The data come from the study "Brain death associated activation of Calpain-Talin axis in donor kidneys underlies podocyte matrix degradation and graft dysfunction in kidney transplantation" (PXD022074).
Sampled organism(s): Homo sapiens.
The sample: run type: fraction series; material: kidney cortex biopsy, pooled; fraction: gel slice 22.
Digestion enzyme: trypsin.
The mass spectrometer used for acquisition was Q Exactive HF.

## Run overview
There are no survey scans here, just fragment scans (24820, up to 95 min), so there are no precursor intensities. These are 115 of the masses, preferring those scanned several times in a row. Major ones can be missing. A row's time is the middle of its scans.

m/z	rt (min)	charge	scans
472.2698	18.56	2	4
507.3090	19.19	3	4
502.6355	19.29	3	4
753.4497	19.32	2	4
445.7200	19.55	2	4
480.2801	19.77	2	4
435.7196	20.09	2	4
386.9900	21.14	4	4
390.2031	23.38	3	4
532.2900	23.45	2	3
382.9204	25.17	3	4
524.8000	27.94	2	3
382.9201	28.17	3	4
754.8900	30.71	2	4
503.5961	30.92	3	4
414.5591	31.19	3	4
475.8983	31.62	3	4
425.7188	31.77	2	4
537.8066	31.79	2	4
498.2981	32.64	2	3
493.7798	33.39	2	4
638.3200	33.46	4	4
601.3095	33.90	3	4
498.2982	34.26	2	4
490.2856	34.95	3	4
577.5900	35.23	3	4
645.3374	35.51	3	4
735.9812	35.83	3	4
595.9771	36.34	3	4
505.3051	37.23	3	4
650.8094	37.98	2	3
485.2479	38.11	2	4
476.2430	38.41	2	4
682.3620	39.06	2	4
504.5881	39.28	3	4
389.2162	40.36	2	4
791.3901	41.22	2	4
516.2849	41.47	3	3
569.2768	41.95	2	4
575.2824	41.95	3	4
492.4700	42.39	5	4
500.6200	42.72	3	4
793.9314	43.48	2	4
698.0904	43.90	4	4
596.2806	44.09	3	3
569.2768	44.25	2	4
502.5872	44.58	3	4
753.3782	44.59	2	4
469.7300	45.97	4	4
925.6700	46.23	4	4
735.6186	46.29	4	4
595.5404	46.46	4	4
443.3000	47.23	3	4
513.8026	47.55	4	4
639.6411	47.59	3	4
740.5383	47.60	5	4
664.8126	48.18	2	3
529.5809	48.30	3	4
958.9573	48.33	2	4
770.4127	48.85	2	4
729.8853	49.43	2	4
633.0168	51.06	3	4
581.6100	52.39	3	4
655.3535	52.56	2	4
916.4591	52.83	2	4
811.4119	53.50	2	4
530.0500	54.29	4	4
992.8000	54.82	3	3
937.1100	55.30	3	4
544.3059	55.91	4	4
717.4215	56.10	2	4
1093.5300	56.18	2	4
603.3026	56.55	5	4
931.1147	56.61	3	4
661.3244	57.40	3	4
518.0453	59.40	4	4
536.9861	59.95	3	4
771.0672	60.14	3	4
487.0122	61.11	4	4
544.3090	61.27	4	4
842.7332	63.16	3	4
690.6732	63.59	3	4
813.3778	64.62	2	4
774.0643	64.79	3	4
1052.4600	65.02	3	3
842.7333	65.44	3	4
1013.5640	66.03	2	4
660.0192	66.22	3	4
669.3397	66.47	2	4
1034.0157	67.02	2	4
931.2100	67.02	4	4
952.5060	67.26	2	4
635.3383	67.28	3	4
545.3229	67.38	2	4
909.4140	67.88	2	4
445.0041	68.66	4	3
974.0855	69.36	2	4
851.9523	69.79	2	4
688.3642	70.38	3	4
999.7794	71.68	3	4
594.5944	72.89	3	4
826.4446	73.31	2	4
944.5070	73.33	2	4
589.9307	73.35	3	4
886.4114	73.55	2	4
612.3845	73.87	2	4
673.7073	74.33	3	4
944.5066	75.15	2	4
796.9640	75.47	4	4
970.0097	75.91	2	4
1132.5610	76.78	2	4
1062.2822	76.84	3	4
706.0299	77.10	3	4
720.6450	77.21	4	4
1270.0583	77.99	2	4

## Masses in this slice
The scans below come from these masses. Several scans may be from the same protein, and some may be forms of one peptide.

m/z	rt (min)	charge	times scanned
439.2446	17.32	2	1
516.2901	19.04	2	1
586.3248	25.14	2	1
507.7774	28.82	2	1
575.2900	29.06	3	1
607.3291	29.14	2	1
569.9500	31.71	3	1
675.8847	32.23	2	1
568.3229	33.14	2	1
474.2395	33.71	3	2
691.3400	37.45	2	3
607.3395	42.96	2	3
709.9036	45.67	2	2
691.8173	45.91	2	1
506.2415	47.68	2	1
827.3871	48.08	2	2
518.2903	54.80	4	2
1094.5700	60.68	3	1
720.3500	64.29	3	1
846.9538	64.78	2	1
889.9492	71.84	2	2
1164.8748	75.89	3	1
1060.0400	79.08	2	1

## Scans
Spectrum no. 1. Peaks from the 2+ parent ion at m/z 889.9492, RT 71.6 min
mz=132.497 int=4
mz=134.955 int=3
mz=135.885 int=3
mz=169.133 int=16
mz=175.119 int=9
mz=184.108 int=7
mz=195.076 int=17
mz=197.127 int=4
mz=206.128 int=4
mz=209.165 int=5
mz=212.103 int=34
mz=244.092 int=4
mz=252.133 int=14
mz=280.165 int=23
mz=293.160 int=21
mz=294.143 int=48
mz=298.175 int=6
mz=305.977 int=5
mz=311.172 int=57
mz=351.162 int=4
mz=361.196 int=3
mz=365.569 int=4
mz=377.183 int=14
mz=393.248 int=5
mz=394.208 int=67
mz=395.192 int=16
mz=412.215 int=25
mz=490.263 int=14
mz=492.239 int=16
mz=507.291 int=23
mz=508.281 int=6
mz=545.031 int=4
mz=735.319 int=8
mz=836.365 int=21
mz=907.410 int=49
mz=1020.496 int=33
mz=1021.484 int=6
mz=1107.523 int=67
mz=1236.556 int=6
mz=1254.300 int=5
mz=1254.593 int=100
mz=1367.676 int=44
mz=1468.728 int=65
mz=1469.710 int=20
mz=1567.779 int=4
Match: NPVTIFSLATNEMWR [0.99]
Peak assignments: int(PV-CO) (169.133) | y1 (175.119) | a2 (184.108) | b2-NH3 (195.076) | int(PV) (197.127) | b2 (212.103) | int(NE) (244.092) | int(PVT-H2O) (280.165) | b3-H2O (293.160) | b3-NH3 (294.143) | int(PVT) (298.175) | b3 (311.172) | y2 (361.196) | b4-H2O (394.208) | b4-NH3 (395.192) | b4 (412.215) | y3 (492.239) | b5-H2O (507.291) | b5-NH3 (508.281) | y5 (735.319) | y6 (836.365) | y7 (907.410) | y8 (1020.496) | y9 (1107.523) | y10 (1254.593) | y11 (1367.676) | y12 (1468.728) | y13 (1567.779)

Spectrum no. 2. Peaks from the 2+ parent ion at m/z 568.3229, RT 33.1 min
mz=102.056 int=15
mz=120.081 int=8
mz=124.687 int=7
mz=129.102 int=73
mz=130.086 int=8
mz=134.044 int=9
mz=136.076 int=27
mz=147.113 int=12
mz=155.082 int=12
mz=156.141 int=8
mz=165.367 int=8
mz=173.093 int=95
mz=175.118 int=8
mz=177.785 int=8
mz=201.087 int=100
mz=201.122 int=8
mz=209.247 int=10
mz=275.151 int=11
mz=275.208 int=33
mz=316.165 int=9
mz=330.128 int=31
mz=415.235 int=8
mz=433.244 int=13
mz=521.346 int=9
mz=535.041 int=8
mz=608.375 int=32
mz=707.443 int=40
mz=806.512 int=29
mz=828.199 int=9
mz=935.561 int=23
Match: AEEVVSFVKK [0.99]
Peak assignments: imm E (102.056) | imm F (120.081) | y1-H2O (129.102) | y1-NH3 (130.086) | y1 (147.113) | a2 (173.093) | b2 (201.087) | y2 (275.208) | b3 (330.128) | int(VVSF) (433.244) | y4 (521.346) | y5 (608.375) | y6 (707.443) | y7 (806.512) | y8 (935.561)

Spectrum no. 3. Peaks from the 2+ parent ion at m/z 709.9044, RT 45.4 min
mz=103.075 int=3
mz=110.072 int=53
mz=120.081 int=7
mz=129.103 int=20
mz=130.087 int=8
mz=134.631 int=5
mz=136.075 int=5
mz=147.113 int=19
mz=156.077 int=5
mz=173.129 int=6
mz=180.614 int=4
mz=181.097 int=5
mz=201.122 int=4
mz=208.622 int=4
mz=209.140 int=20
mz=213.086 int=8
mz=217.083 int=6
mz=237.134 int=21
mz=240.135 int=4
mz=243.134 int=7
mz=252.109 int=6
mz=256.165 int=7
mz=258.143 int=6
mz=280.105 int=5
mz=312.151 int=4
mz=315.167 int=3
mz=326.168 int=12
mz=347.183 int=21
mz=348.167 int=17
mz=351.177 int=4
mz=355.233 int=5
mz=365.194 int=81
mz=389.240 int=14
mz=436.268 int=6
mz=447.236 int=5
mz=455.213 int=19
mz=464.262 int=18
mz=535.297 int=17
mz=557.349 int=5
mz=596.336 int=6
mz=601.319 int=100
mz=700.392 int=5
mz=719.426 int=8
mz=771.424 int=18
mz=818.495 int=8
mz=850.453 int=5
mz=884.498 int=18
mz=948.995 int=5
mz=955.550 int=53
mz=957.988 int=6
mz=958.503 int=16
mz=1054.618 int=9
Match: LNHVAIAVPDLEK [0.99]
Peak assignments: imm H (110.072) | y1-H2O (129.103) | y1-NH3 (130.087) | y1 (147.113) | int(HV-CO) (209.140) | int(PD) (213.086) | int(HV) (237.134) | int(LE) (243.134) | int(NH) (252.109) | int(AIA) (256.165) | y2-H2O (258.143) | b3-H2O (347.183) | b3-NH3 (348.167) | int(NHV) (351.177) | int(VAIA) (355.233) | b3 (365.194) | y3 (389.240) | a4 (436.268) | b4-NH3 (447.236) | int(PDLE) (455.213) | b4 (464.262) | b5 (535.297) | y11++ (596.336) | y5 (601.319) | y6 (700.392) | b7 (719.426) | y7 (771.424) | b8 (818.495) | y8 (884.498) | y9 (955.550) | y10 (1054.618)

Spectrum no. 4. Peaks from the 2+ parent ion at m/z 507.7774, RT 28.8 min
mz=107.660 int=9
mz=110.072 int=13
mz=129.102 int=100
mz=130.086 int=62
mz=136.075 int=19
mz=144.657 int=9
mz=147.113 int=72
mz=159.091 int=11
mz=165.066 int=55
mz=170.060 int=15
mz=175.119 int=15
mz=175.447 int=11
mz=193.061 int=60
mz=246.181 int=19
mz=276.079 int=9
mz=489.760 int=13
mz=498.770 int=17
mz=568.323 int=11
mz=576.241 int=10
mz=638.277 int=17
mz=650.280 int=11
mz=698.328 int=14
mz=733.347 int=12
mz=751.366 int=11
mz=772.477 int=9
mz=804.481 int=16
Match: none found

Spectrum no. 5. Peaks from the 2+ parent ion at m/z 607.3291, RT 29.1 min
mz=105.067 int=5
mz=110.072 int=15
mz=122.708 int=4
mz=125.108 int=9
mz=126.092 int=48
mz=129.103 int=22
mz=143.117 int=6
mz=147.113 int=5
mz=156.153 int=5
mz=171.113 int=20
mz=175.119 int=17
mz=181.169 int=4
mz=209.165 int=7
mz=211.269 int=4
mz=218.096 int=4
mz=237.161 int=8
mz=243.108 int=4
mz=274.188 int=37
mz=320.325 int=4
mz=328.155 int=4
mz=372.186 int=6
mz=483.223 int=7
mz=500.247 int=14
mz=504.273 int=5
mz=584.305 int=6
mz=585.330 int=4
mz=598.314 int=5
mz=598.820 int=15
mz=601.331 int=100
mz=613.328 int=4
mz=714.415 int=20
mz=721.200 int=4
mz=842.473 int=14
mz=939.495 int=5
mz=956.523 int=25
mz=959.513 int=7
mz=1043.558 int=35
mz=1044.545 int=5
Match: [Acetyl]-KSNQIPTEVR [0.90]
Peak assignments: a1 (143.117) | b1 (171.113) | y1 (175.119) | int(NQ) (243.108) | y2 (274.188) | b3 (372.186) | b4-NH3 (483.223) | b4 (500.247) | y4 (504.273) | y5-NH3 (584.305) | p-NH3++ (598.820) | y5 (601.331) | b5 (613.328) | y6 (714.415) | y7 (842.473) | y8-NH3 (939.495) | y8 (956.523) | y9 (1043.558)

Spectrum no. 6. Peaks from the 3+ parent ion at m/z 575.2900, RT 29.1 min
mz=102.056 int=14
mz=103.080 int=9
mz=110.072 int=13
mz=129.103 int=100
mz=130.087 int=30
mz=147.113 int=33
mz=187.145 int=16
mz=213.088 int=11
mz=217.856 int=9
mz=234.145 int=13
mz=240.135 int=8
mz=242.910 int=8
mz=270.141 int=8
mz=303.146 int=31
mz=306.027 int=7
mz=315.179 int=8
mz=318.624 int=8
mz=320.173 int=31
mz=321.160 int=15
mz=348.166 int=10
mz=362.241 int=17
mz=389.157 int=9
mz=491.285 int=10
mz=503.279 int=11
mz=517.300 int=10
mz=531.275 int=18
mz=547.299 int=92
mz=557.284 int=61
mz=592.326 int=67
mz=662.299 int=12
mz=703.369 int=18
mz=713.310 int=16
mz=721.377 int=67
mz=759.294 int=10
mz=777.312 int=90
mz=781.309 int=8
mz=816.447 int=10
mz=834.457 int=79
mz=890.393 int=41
Match: M[Oxidation]KGEAEDILETEKSK [0.90]
Peak assignments: imm E (102.056) | y1-H2O (129.103) | y1-NH3 (130.087) | y1 (147.113) | y2 (234.145) | y3 (362.241) | b7++ (389.157) | y4 (491.285) | y5 (592.326) | y6-H2O (703.369) | b7-CH4SO (713.310) | y6 (721.377) | b7-H2O (759.294) | b7 (777.312) | y7-H2O (816.447) | y7 (834.457) | b8 (890.393)

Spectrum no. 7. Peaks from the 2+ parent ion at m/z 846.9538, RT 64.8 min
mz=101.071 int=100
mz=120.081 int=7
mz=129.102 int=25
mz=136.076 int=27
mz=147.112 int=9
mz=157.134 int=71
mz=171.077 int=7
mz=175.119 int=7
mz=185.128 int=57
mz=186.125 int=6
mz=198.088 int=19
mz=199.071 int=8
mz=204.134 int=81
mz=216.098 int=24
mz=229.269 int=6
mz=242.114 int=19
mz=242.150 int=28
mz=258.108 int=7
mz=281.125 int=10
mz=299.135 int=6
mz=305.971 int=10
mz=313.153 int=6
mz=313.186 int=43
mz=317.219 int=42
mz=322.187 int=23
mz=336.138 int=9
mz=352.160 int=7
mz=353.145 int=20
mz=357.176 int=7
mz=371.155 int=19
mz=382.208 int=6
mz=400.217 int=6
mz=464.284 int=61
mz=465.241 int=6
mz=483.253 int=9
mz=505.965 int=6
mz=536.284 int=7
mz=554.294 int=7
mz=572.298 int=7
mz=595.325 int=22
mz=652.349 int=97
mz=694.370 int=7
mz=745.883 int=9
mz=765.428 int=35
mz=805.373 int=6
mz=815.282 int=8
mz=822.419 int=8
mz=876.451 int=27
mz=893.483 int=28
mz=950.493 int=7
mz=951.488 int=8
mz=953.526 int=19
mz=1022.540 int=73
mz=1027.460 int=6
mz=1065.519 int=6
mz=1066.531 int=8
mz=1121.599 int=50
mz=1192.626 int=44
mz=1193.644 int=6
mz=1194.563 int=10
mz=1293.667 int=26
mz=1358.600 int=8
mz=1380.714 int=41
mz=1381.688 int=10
Match: ALQSTAVEQIGMFLGK [0.99]
Peak assignments: imm Q (101.071) | imm F (120.081) | y1-H2O (129.102) | y1 (147.112) | a2 (157.134) | b2 (185.128) | int(QS-H2O) (198.088) | y2 (204.134) | int(QS) (216.098) | int(LQ) (242.150) | int(EQ) (258.108) | b3 (313.186) | y3 (317.219) | int(GMF) (336.138) | int(VEQ) (357.176) | b4-H2O (382.208) | b4 (400.217) | y4 (464.284) | b5-H2O (483.253) | b6-H2O (554.294) | b6 (572.298) | y5 (595.325) | y6 (652.349) | y14-H2O++ (745.883) | y7 (765.428) | y8-NH3 (876.451) | y8 (893.483) | y9 (1022.540) | y10 (1121.599) | y11 (1192.626) | y12 (1293.667) | y13 (1380.714)

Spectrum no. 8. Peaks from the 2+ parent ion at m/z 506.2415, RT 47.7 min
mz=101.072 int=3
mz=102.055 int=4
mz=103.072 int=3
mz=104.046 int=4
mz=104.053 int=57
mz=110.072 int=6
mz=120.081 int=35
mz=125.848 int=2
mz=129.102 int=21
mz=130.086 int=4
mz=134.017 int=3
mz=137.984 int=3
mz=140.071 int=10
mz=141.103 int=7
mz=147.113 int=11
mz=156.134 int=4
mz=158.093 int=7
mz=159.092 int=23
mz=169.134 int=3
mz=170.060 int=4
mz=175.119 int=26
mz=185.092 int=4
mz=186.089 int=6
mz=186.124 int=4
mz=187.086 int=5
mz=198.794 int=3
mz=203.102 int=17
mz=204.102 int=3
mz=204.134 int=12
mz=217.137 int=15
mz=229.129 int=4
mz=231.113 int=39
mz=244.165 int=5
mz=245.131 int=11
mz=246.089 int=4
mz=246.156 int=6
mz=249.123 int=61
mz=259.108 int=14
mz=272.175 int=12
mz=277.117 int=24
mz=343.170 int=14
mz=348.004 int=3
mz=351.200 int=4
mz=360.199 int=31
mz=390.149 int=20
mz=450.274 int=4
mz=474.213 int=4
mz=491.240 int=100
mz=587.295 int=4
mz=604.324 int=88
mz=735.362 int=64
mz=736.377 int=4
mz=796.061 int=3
Match: EFMLMNAR [0.99]
Peak assignments: a1 (102.055) | imm M (104.053) | imm F (120.081) | y1-NH3 (158.093) | y1 (175.119) | int(ML-CO) (217.137) | y2-NH3 (229.129) | int(ML) (245.131) | int(MN) (246.089) | y2 (246.156) | a2 (249.123) | b2-H2O (259.108) | b2 (277.117) | y3-NH3 (343.170) | y3 (360.199) | b3-H2O (390.149) | y4-NH3 (474.213) | y4 (491.240) | y5-NH3 (587.295) | y5 (604.324) | y6 (735.362)

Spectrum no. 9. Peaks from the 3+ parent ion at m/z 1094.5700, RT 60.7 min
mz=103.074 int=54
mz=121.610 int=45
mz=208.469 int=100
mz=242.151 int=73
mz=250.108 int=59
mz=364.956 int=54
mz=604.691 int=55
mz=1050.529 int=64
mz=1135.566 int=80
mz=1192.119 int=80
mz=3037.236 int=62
Match: AGLQEGDQVLAVNDVDFQDIEHSKAVEILK with an M+1 precursor [0.55]
Peak assignments: b3 (242.151) | y18++ (1050.529) | y20++ (1135.566) | y21++ (1192.119)

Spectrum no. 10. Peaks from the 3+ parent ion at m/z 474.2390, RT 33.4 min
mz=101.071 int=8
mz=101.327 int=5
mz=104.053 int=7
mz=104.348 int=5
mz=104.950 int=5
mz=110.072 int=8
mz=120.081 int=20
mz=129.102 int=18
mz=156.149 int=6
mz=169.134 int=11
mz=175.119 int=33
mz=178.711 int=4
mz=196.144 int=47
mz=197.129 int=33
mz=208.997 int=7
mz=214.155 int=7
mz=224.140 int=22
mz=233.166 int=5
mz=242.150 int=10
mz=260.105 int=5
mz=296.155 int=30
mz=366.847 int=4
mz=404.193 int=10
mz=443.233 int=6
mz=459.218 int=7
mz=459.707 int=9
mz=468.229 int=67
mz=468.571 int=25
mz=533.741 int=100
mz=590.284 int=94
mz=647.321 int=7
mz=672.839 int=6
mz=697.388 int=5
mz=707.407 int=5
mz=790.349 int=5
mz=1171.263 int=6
Match: QLIMQSEMRER [0.99]
Peak assignments: a1 (101.071) | imm M (104.053) | y1 (175.119) | a2 (214.155) | b2-H2O (224.140) | b2 (242.150) | int(MQ) (260.105) | y4++ (296.155) | y6++ (404.193) | y3-NH3 (443.233) | y7-H2O++ (459.218) | y7-NH3++ (459.707) | y8++ (533.741) | y9++ (590.284) | y6-NH3 (790.349)

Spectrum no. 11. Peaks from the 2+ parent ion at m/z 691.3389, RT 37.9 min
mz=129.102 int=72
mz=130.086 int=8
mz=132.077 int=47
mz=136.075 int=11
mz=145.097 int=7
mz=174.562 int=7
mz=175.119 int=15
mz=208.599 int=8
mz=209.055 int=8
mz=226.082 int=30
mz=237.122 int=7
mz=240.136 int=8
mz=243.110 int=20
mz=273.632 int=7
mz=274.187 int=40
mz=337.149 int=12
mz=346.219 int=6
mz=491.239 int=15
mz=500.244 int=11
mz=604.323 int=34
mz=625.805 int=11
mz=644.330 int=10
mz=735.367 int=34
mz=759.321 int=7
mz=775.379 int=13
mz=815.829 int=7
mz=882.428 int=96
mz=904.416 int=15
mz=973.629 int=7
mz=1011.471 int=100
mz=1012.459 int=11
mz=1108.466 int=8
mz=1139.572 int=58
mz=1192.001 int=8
Relative to scan 8, the neutral mass is about 370.19 Da heavier. Recurring here: scan 8's y1, y4, y5 and y6.
Match: NQKEFMLMNAR [0.99]
Peak assignments: y1 (175.119) | b2-NH3 (226.082) | b2 (243.110) | y4 (491.239) | b4 (500.244) | y5 (604.323) | y10-NH3++ (625.805) | y6 (735.367) | y7 (882.428) | y8 (1011.471) | y9 (1139.572)

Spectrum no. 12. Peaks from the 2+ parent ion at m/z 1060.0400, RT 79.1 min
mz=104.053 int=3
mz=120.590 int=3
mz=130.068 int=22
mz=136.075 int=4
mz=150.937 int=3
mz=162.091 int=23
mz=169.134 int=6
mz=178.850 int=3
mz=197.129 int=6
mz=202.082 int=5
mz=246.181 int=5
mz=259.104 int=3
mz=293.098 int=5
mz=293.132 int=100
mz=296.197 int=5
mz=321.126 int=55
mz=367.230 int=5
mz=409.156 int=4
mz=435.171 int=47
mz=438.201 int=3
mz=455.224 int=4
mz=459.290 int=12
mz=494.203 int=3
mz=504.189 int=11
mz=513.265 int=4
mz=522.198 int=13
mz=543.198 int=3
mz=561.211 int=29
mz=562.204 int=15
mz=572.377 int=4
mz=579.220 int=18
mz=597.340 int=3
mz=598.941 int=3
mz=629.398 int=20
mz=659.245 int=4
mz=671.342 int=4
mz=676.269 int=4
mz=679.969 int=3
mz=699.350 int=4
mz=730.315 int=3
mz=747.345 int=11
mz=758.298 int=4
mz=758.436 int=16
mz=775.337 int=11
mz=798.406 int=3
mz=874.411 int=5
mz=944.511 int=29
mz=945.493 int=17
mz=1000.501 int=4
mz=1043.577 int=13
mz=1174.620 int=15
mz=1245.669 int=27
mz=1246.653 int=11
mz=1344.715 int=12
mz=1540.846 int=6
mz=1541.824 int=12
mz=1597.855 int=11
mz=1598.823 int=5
Match: [Delta:H(2)C(2)]-YMNSGPVVAMVWEGLNVVK [0.90]
Peak assignments: imm M (104.053) | imm Y (136.075) | a1 (162.091) | int(PV-CO) (169.134) | int(PV) (197.129) | int(NS) (202.082) | y2 (246.181) | int(NSG) (259.104) | a2 (293.132) | int(PVV) (296.197) | b2 (321.126) | int(PVVA) (367.230) | b3 (435.171) | y4 (459.290) | a4 (494.203) | b4-H2O (504.189) | b4 (522.198) | b5-H2O (561.211) | b5-NH3 (562.204) | y5 (572.377) | b5 (579.220) | int(PVVAMV) (597.340) | y6 (629.398) | b6-NH3 (659.245) | b6 (676.269) | a7 (747.345) | b7-NH3 (758.298) | y7 (758.436) | b7 (775.337) | b8 (874.411) | y8 (944.511) | y9 (1043.577) | y10 (1174.620) | y11 (1245.669) | y12 (1344.715) | y14 (1540.846) | y15 (1597.855)

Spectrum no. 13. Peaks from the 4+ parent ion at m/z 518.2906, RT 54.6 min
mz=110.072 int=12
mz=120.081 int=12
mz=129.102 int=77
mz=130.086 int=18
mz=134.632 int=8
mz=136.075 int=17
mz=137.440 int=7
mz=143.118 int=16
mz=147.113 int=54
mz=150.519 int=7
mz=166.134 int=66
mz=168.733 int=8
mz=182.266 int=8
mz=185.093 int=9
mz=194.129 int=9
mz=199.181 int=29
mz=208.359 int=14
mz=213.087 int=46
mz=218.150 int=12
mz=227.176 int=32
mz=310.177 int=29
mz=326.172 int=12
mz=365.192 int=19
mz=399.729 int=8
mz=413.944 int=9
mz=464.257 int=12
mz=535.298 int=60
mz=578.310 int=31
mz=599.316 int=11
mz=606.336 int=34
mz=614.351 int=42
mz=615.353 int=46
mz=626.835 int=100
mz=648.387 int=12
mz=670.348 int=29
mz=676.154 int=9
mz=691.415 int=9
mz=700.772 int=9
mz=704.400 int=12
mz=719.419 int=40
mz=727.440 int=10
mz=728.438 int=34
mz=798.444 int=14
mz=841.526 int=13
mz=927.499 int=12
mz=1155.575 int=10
Compared with scan 3, the neutral mass is about 651.34 Da heavier. Recurring here: that scan's b3, b4, b5, b7 and y1.
Match: LNHVAIAVPDLEKAAAFYK [0.99]
Peak assignments: imm H (110.072) | imm F (120.081) | y1-H2O (129.102) | y1-NH3 (130.086) | imm Y (136.075) | y1 (147.113) | int(PD-CO) (185.093) | int(PD) (213.087) | y2 (310.177) | int(PDL) (326.172) | b3 (365.192) | y7++ (399.729) | b4 (464.257) | b5 (535.298) | y10++ (578.310) | y5 (599.316) | y11++ (626.835) | b6 (648.387) | y6 (670.348) | b7 (719.419) | y7 (798.444) | y8 (927.499)

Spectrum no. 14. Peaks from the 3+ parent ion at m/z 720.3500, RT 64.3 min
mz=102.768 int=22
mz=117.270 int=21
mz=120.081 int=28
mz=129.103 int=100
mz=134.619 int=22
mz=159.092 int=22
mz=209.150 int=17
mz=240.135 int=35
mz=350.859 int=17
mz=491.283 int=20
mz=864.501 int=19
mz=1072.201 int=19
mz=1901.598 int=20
Match: KKYVEEHGAGSSGVAGAPEER with an M+1 precursor [0.45]
Peak assignments: b2++ (129.103)

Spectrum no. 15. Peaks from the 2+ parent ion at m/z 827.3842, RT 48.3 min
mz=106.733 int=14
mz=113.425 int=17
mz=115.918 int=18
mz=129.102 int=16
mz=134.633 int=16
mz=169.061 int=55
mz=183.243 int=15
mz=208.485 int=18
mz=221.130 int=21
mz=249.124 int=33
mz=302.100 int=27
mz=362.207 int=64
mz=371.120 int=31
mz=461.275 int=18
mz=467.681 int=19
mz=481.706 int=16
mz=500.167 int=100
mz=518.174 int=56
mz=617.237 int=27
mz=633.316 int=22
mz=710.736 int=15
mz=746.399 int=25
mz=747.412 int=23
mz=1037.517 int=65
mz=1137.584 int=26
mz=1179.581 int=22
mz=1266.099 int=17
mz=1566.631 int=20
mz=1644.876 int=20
Match: [Acetyl]-SGDSEVYQLGDVSQK [0.90]
Peak assignments: y1-H2O (129.102) | b2-H2O (169.061) | b3 (302.100) | y3 (362.207) | b4-H2O (371.120) | y4 (461.275) | b5-H2O (500.167) | b5 (518.174) | b6 (617.237) | y6 (633.316) | y7 (746.399) | y9 (1037.517)

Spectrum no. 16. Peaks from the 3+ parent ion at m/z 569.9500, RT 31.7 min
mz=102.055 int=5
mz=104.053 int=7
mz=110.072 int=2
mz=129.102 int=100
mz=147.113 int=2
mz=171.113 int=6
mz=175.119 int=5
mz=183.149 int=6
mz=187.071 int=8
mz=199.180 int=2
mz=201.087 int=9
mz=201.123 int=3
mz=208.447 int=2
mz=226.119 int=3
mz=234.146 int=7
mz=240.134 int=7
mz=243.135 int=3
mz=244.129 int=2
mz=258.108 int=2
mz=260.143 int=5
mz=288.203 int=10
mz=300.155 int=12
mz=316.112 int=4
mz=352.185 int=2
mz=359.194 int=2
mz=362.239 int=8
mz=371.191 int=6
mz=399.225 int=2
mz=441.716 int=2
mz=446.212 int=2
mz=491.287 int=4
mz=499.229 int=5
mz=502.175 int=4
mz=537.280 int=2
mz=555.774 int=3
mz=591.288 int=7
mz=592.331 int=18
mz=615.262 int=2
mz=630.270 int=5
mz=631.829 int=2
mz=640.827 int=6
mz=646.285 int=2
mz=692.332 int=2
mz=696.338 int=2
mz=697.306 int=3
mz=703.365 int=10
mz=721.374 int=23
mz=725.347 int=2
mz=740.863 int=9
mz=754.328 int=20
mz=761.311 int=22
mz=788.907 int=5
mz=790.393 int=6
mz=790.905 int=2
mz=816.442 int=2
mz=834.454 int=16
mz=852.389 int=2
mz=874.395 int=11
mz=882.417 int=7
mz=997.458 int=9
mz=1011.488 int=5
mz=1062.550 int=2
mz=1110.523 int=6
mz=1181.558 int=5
Compared with scan 6, the neutral mass is about 16.02 Da lighter. The peaks in common include scan 6's y1, y2, y3, y4, y5, y6 and y7.
Match: MKGEAEDILETEKSK [0.90]
Peak assignments: imm E (102.055) | imm M (104.053) | y1-H2O (129.102) | y1 (147.113) | y2 (234.146) | int(GEA) (258.108) | b2 (260.143) | int(AED) (316.112) | y6-H2O++ (352.185) | int(TEK) (359.194) | y3 (362.239) | b4 (446.212) | y4 (491.287) | b5-H2O (499.229) | y5 (592.331) | y11++ (631.829) | b6 (646.285) | y12++ (696.338) | y6-H2O (703.365) | y6 (721.374) | b7 (761.311) | y14++ (788.907) | y7-H2O (816.442) | y7 (834.454) | b8 (874.395) | y9 (1062.550)

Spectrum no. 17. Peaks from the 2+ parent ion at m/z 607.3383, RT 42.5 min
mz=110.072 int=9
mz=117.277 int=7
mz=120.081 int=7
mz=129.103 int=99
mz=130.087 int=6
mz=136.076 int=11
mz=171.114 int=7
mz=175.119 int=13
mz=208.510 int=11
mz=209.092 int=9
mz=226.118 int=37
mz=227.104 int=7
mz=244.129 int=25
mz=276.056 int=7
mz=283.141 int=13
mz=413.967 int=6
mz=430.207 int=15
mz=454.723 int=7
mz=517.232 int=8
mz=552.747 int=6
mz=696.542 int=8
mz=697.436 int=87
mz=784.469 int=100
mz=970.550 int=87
Match: DKWSPALQIR [0.90]
Peak assignments: y1 (175.119) | b2-H2O (226.118) | b2-NH3 (227.104) | b2 (244.129) | b3 (430.207) | y6 (697.436) | y7 (784.469) | y8 (970.550)

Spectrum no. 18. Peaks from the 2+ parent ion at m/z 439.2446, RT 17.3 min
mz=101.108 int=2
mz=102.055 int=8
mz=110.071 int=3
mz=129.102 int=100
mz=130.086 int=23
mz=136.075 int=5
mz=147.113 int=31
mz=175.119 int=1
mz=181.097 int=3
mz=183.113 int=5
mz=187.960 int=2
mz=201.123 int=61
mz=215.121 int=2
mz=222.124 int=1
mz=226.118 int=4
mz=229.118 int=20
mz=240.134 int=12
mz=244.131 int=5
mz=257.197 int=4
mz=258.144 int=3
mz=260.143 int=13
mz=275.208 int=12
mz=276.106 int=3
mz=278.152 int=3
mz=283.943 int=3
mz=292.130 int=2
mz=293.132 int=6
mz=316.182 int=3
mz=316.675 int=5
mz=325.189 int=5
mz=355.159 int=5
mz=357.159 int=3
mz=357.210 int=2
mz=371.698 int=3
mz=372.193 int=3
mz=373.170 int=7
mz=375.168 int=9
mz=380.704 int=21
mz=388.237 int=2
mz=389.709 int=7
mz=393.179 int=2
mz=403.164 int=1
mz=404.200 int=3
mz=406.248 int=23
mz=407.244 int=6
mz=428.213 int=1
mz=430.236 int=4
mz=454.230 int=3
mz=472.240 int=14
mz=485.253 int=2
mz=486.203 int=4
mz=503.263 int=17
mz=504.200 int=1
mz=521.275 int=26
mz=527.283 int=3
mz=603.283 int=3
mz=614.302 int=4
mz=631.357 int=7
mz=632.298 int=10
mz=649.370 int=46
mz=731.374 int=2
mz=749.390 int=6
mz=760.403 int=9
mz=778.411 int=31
Match: VEKDMKK [0.99]
Peak assignments: imm K (101.108) | imm E (102.055) | y1-H2O (129.102) | y1-NH3 (130.086) | y1 (147.113) | a2 (201.123) | b2 (229.118) | int(EK-H2O) (240.134) | int(KD) (244.131) | y2-H2O (257.197) | int(EK) (258.144) | int(MK) (260.143) | y2 (275.208) | y5-H2O++ (316.182) | y5-NH3++ (316.675) | y5++ (325.189) | int(EKD-H2O) (355.159) | b3 (357.210) | int(EKD) (373.170) | int(KDM) (375.168) | y6-H2O++ (380.704) | y3-H2O (388.237) | y6++ (389.709) | y3 (406.248) | p-H2O++ (430.236) | b4-H2O (454.230) | b4 (472.240) | y4-H2O (503.263) | y4 (521.275) | b5 (603.283) | y5-H2O (631.357) | y5 (649.370) | b6 (731.374) | y6-H2O (760.403) | y6 (778.411)

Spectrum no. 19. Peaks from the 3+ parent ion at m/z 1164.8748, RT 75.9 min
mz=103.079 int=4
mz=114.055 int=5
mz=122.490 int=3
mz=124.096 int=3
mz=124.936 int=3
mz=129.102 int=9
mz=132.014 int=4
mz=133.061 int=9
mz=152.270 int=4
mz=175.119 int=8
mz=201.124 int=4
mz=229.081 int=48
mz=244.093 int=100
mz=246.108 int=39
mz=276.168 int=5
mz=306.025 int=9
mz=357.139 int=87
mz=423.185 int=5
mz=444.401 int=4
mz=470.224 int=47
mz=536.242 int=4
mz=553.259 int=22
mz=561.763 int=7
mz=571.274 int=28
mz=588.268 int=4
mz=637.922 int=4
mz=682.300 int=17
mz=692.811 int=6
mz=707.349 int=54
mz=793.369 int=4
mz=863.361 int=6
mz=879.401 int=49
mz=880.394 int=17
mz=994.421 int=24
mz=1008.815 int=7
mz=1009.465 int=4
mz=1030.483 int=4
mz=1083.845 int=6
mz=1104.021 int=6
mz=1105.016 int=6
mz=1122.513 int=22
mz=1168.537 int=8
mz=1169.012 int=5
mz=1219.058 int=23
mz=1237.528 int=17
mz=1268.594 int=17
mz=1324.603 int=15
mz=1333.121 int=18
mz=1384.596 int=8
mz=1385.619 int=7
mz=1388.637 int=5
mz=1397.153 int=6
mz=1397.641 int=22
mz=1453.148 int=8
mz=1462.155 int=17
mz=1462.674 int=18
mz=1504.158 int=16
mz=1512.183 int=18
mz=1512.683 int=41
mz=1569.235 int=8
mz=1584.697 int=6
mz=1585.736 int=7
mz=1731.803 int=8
Match: [Acetyl]-ADQLTEEQVTEFKEAFSLFDKDGDGC[Carbamidomethyl]ITTR [0.98]
Peak assignments: b1 (114.055) | y1 (175.119) | int(VT) (201.124) | b2 (229.081) | int(DQ) (244.093) | y2 (276.168) | b3 (357.139) | b4 (470.224) | b5-H2O (553.259) | y10++ (561.763) | b5 (571.274) | b6-H2O (682.300) | y12++ (692.811) | y6 (707.349) | y8 (879.401) | y9 (994.421) | y18++ (1030.483) | y19++ (1104.021) | y10 (1122.513) | y20++ (1168.537) | y21++ (1219.058) | y11 (1237.528) | y22++ (1268.594) | y12 (1384.596) | y24-NH3++ (1388.637) | y24++ (1397.153) | y25-NH3++ (1453.148) | y26++ (1512.183) | y26++ M+1 (1512.683) | y15 (1731.803)

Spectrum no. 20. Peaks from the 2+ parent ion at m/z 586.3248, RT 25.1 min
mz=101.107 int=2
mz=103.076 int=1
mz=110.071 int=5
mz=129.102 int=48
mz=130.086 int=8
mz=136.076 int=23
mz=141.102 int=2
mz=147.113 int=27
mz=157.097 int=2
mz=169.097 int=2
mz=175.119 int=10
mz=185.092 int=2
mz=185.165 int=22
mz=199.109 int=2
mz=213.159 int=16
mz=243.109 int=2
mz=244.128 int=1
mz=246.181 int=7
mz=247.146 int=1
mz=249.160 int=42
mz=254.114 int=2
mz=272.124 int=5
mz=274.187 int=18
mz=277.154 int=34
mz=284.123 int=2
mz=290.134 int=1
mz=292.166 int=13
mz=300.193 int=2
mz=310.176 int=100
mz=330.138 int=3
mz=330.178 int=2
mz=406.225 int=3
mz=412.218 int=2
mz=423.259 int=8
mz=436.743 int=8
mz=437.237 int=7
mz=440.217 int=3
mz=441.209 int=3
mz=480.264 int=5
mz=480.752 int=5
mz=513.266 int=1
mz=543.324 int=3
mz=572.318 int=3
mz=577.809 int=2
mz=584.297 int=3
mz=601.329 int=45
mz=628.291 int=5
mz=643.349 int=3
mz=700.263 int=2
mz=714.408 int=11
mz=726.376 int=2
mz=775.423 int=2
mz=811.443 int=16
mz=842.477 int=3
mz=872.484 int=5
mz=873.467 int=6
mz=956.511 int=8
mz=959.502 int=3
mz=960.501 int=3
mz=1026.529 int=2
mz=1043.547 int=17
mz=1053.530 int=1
Compared with scan 5, the neutral mass is about 42.01 Da lighter. The peaks in common include that scan's y1, y2, y5, y6, y7, y8 and y9. Moved by the same mass: scan 5's b3 to 330.178.
Match: KSNQIPTEVR [0.99]
Peak assignments: a1 (101.107) | y1 (175.119) | b2-NH3 (199.109) | y2 (274.187) | b5-H2O++ (277.154) | y5-H2O++ (292.166) | int(SNQ) (330.138) | b3 (330.178) | b4-H2O (440.217) | b4-NH3 (441.209) | y9-H2O++ (513.266) | p-NH3++ (577.809) | y5-NH3 (584.297) | y5 (601.329) | y6 (714.408) | y7 (842.477) | y8 (956.511) | y9-NH3 (1026.529) | y9 (1043.547)

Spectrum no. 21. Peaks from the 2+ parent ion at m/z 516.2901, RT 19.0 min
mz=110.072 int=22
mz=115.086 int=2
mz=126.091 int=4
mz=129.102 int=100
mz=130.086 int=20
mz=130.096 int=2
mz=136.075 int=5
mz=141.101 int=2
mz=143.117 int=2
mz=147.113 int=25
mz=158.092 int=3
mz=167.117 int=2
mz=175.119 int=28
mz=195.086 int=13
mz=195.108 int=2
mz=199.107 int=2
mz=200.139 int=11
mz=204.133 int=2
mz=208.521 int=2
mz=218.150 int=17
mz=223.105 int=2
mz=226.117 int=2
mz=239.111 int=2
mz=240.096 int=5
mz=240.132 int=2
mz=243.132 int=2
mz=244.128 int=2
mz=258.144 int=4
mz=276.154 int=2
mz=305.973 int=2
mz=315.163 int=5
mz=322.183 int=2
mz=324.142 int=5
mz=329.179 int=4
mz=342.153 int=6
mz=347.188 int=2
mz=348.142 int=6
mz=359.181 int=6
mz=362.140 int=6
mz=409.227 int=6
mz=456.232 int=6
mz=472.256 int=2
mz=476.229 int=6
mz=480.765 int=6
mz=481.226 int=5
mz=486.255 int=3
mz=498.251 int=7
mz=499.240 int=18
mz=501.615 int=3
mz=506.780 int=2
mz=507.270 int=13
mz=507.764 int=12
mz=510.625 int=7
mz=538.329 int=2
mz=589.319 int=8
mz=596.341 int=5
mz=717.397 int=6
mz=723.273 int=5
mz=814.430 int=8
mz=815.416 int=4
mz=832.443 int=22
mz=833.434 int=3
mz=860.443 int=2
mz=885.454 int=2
Match: AKDKLEEAK [0.99]
Peak assignments: y1-H2O (129.102) | y1-NH3 (130.086) | y1 (147.113) | b2 (200.139) | y2 (218.150) | b3 (315.163) | y3-H2O (329.179) | y3 (347.188) | y8-NH3++ (472.256) | y4 (476.229) | y8++ (480.765) | int(DKLE) (486.255) | b5-H2O (538.329) | y5 (589.319) | b7 (814.430) | y7-NH3 (815.416) | y7 (832.443) | b8 (885.454)

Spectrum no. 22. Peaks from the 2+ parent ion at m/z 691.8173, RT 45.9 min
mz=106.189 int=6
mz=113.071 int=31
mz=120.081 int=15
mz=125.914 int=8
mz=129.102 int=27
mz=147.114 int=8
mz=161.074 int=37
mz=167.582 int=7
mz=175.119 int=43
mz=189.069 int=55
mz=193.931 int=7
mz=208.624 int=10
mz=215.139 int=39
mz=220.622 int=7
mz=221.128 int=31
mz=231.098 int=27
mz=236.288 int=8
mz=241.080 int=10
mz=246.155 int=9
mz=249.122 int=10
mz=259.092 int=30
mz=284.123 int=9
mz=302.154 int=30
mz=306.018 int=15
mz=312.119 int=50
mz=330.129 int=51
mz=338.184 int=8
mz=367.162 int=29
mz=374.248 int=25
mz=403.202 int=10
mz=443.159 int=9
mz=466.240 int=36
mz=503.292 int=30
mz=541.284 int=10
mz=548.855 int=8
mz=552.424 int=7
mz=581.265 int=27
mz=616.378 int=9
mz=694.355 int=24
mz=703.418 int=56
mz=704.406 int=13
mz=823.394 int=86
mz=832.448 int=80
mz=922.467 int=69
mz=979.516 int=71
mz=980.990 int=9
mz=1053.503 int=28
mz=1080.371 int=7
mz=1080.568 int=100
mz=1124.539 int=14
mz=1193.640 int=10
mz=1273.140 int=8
Match: EEAMVEIDQYR [0.99]
Peak assignments: y1 (175.119) | a2 (231.098) | b2-H2O (241.080) | b2 (259.092) | int(AMV) (302.154) | b3-H2O (312.119) | b3 (330.129) | y2 (338.184) | b4-H2O (443.159) | y3 (466.240) | y4 (581.265) | y5 (694.355) | y6 (823.394) | y7 (922.467) | y8 (1053.503) | y9 (1124.539)

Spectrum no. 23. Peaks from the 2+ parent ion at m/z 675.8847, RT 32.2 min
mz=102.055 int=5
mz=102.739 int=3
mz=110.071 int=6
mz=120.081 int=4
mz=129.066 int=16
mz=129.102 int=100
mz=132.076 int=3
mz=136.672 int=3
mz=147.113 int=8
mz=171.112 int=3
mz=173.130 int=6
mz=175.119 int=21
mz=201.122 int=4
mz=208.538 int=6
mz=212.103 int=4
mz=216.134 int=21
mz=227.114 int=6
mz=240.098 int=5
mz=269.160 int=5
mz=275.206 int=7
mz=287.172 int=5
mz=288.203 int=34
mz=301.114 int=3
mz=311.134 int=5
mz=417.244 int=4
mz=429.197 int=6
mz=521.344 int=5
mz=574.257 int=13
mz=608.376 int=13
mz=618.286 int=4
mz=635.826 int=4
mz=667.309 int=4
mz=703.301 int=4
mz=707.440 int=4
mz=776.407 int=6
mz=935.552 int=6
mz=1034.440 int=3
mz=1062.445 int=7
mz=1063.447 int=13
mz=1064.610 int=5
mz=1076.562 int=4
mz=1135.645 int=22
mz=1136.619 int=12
Relative to scan 2, the neutral mass is about 215.12 Da heavier. Shared peaks include that scan's y1, y2, y4, y5, y6 and y8.
Match: SKAEEVVSFVKK [0.99]
Peak assignments: imm E (102.055) | imm F (120.081) | y1-H2O (129.102) | y1 (147.113) | b2 (216.134) | b3-H2O (269.160) | y2 (275.206) | b3 (287.172) | int(AEEV) (429.197) | y4 (521.344) | y5 (608.376) | y6 (707.440) | y8 (935.552) | y9 (1064.610) | b10 (1076.562) | y10 (1135.645)

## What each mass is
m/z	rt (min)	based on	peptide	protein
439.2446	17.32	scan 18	VEKDMKK	FUNDC2
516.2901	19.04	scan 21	AKDKLEEAK	ATP6V1G3
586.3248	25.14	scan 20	KSNQIPTEVR	FUNDC2
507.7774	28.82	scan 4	not assigned	-
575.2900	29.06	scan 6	M[Oxidation]KGEAEDILETEKSK	PLGRKT
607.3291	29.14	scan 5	[Acetyl]-KSNQIPTEVR	FUNDC2
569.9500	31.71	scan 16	MKGEAEDILETEKSK	PLGRKT
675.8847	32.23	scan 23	SKAEEVVSFVKK	FUNDC2
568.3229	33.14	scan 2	AEEVVSFVKK	FUNDC2
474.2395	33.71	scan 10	QLIMQSEMRER	PLGRKT
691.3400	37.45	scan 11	NQKEFMLMNAR	PLGRKT
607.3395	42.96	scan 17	DKWSPALQIR	UBE2N (or a close relative)
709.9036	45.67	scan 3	LNHVAIAVPDLEK	MCEE
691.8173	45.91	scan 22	EEAMVEIDQYR	ATP6V1G3
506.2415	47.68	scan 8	EFMLMNAR	PLGRKT
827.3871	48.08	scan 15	[Acetyl]-SGDSEVYQLGDVSQK	SSBP1
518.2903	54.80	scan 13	LNHVAIAVPDLEKAAAFYK	MCEE
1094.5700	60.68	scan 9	AGLQEGDQVLAVNDVDFQDIEHSKAVEILK with an M+1 precursor (uncertain)	PDZD11, if the peptide is right
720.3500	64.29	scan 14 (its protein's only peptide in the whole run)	KKYVEEHGAGSSGVAGAPEER with an M+1 precursor (only a guess)	CIC, if the peptide is right (rests on one peptide)
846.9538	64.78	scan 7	ALQSTAVEQIGMFLGK	COQ8A
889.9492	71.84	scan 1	NPVTIFSLATNEMWR	SSBP1
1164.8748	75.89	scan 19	[Acetyl]-ADQLTEEQVTEFKEAFSLFDKDGDGC[Carbamidomethyl]ITTR	CALML3
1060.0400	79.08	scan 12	[Delta:H(2)C(2)]-YMNSGPVVAMVWEGLNVVK	NME2 (or a close relative)

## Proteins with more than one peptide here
- Scans 1 and 15: 2 peptides of Single-stranded DNA-binding protein, mitochondrial (SSBP1, Q04837). These scans cover residues 52-81 of its 148 residues.
- Scans 2, 5, 18, 20 and 23: 4 peptides of FUN14 domain-containing protein 2 (FUNDC2, Q9BWH2). These scans cover residues 135-141 and 150-171 of its 189 residues.
- Scans 3 and 13: 2 peptides of Methylmalonyl-CoA epimerase, mitochondrial (MCEE, Q96PE7). These scans cover residues 48-66 of its 176 residues.
- Scans 6, 8, 10, 11 and 16: 4 peptides of Plasminogen receptor (KT) (PLGRKT, Q9HBL7). These scans cover residues 15-25, 31-41 and 106-120 of its 147 residues.
- Scans 21 and 22: 2 peptides of V-type proton ATPase subunit G 3 (ATP6V1G3, Q96LB4). These scans cover residues 18-26 and 38-48 of its 118 residues.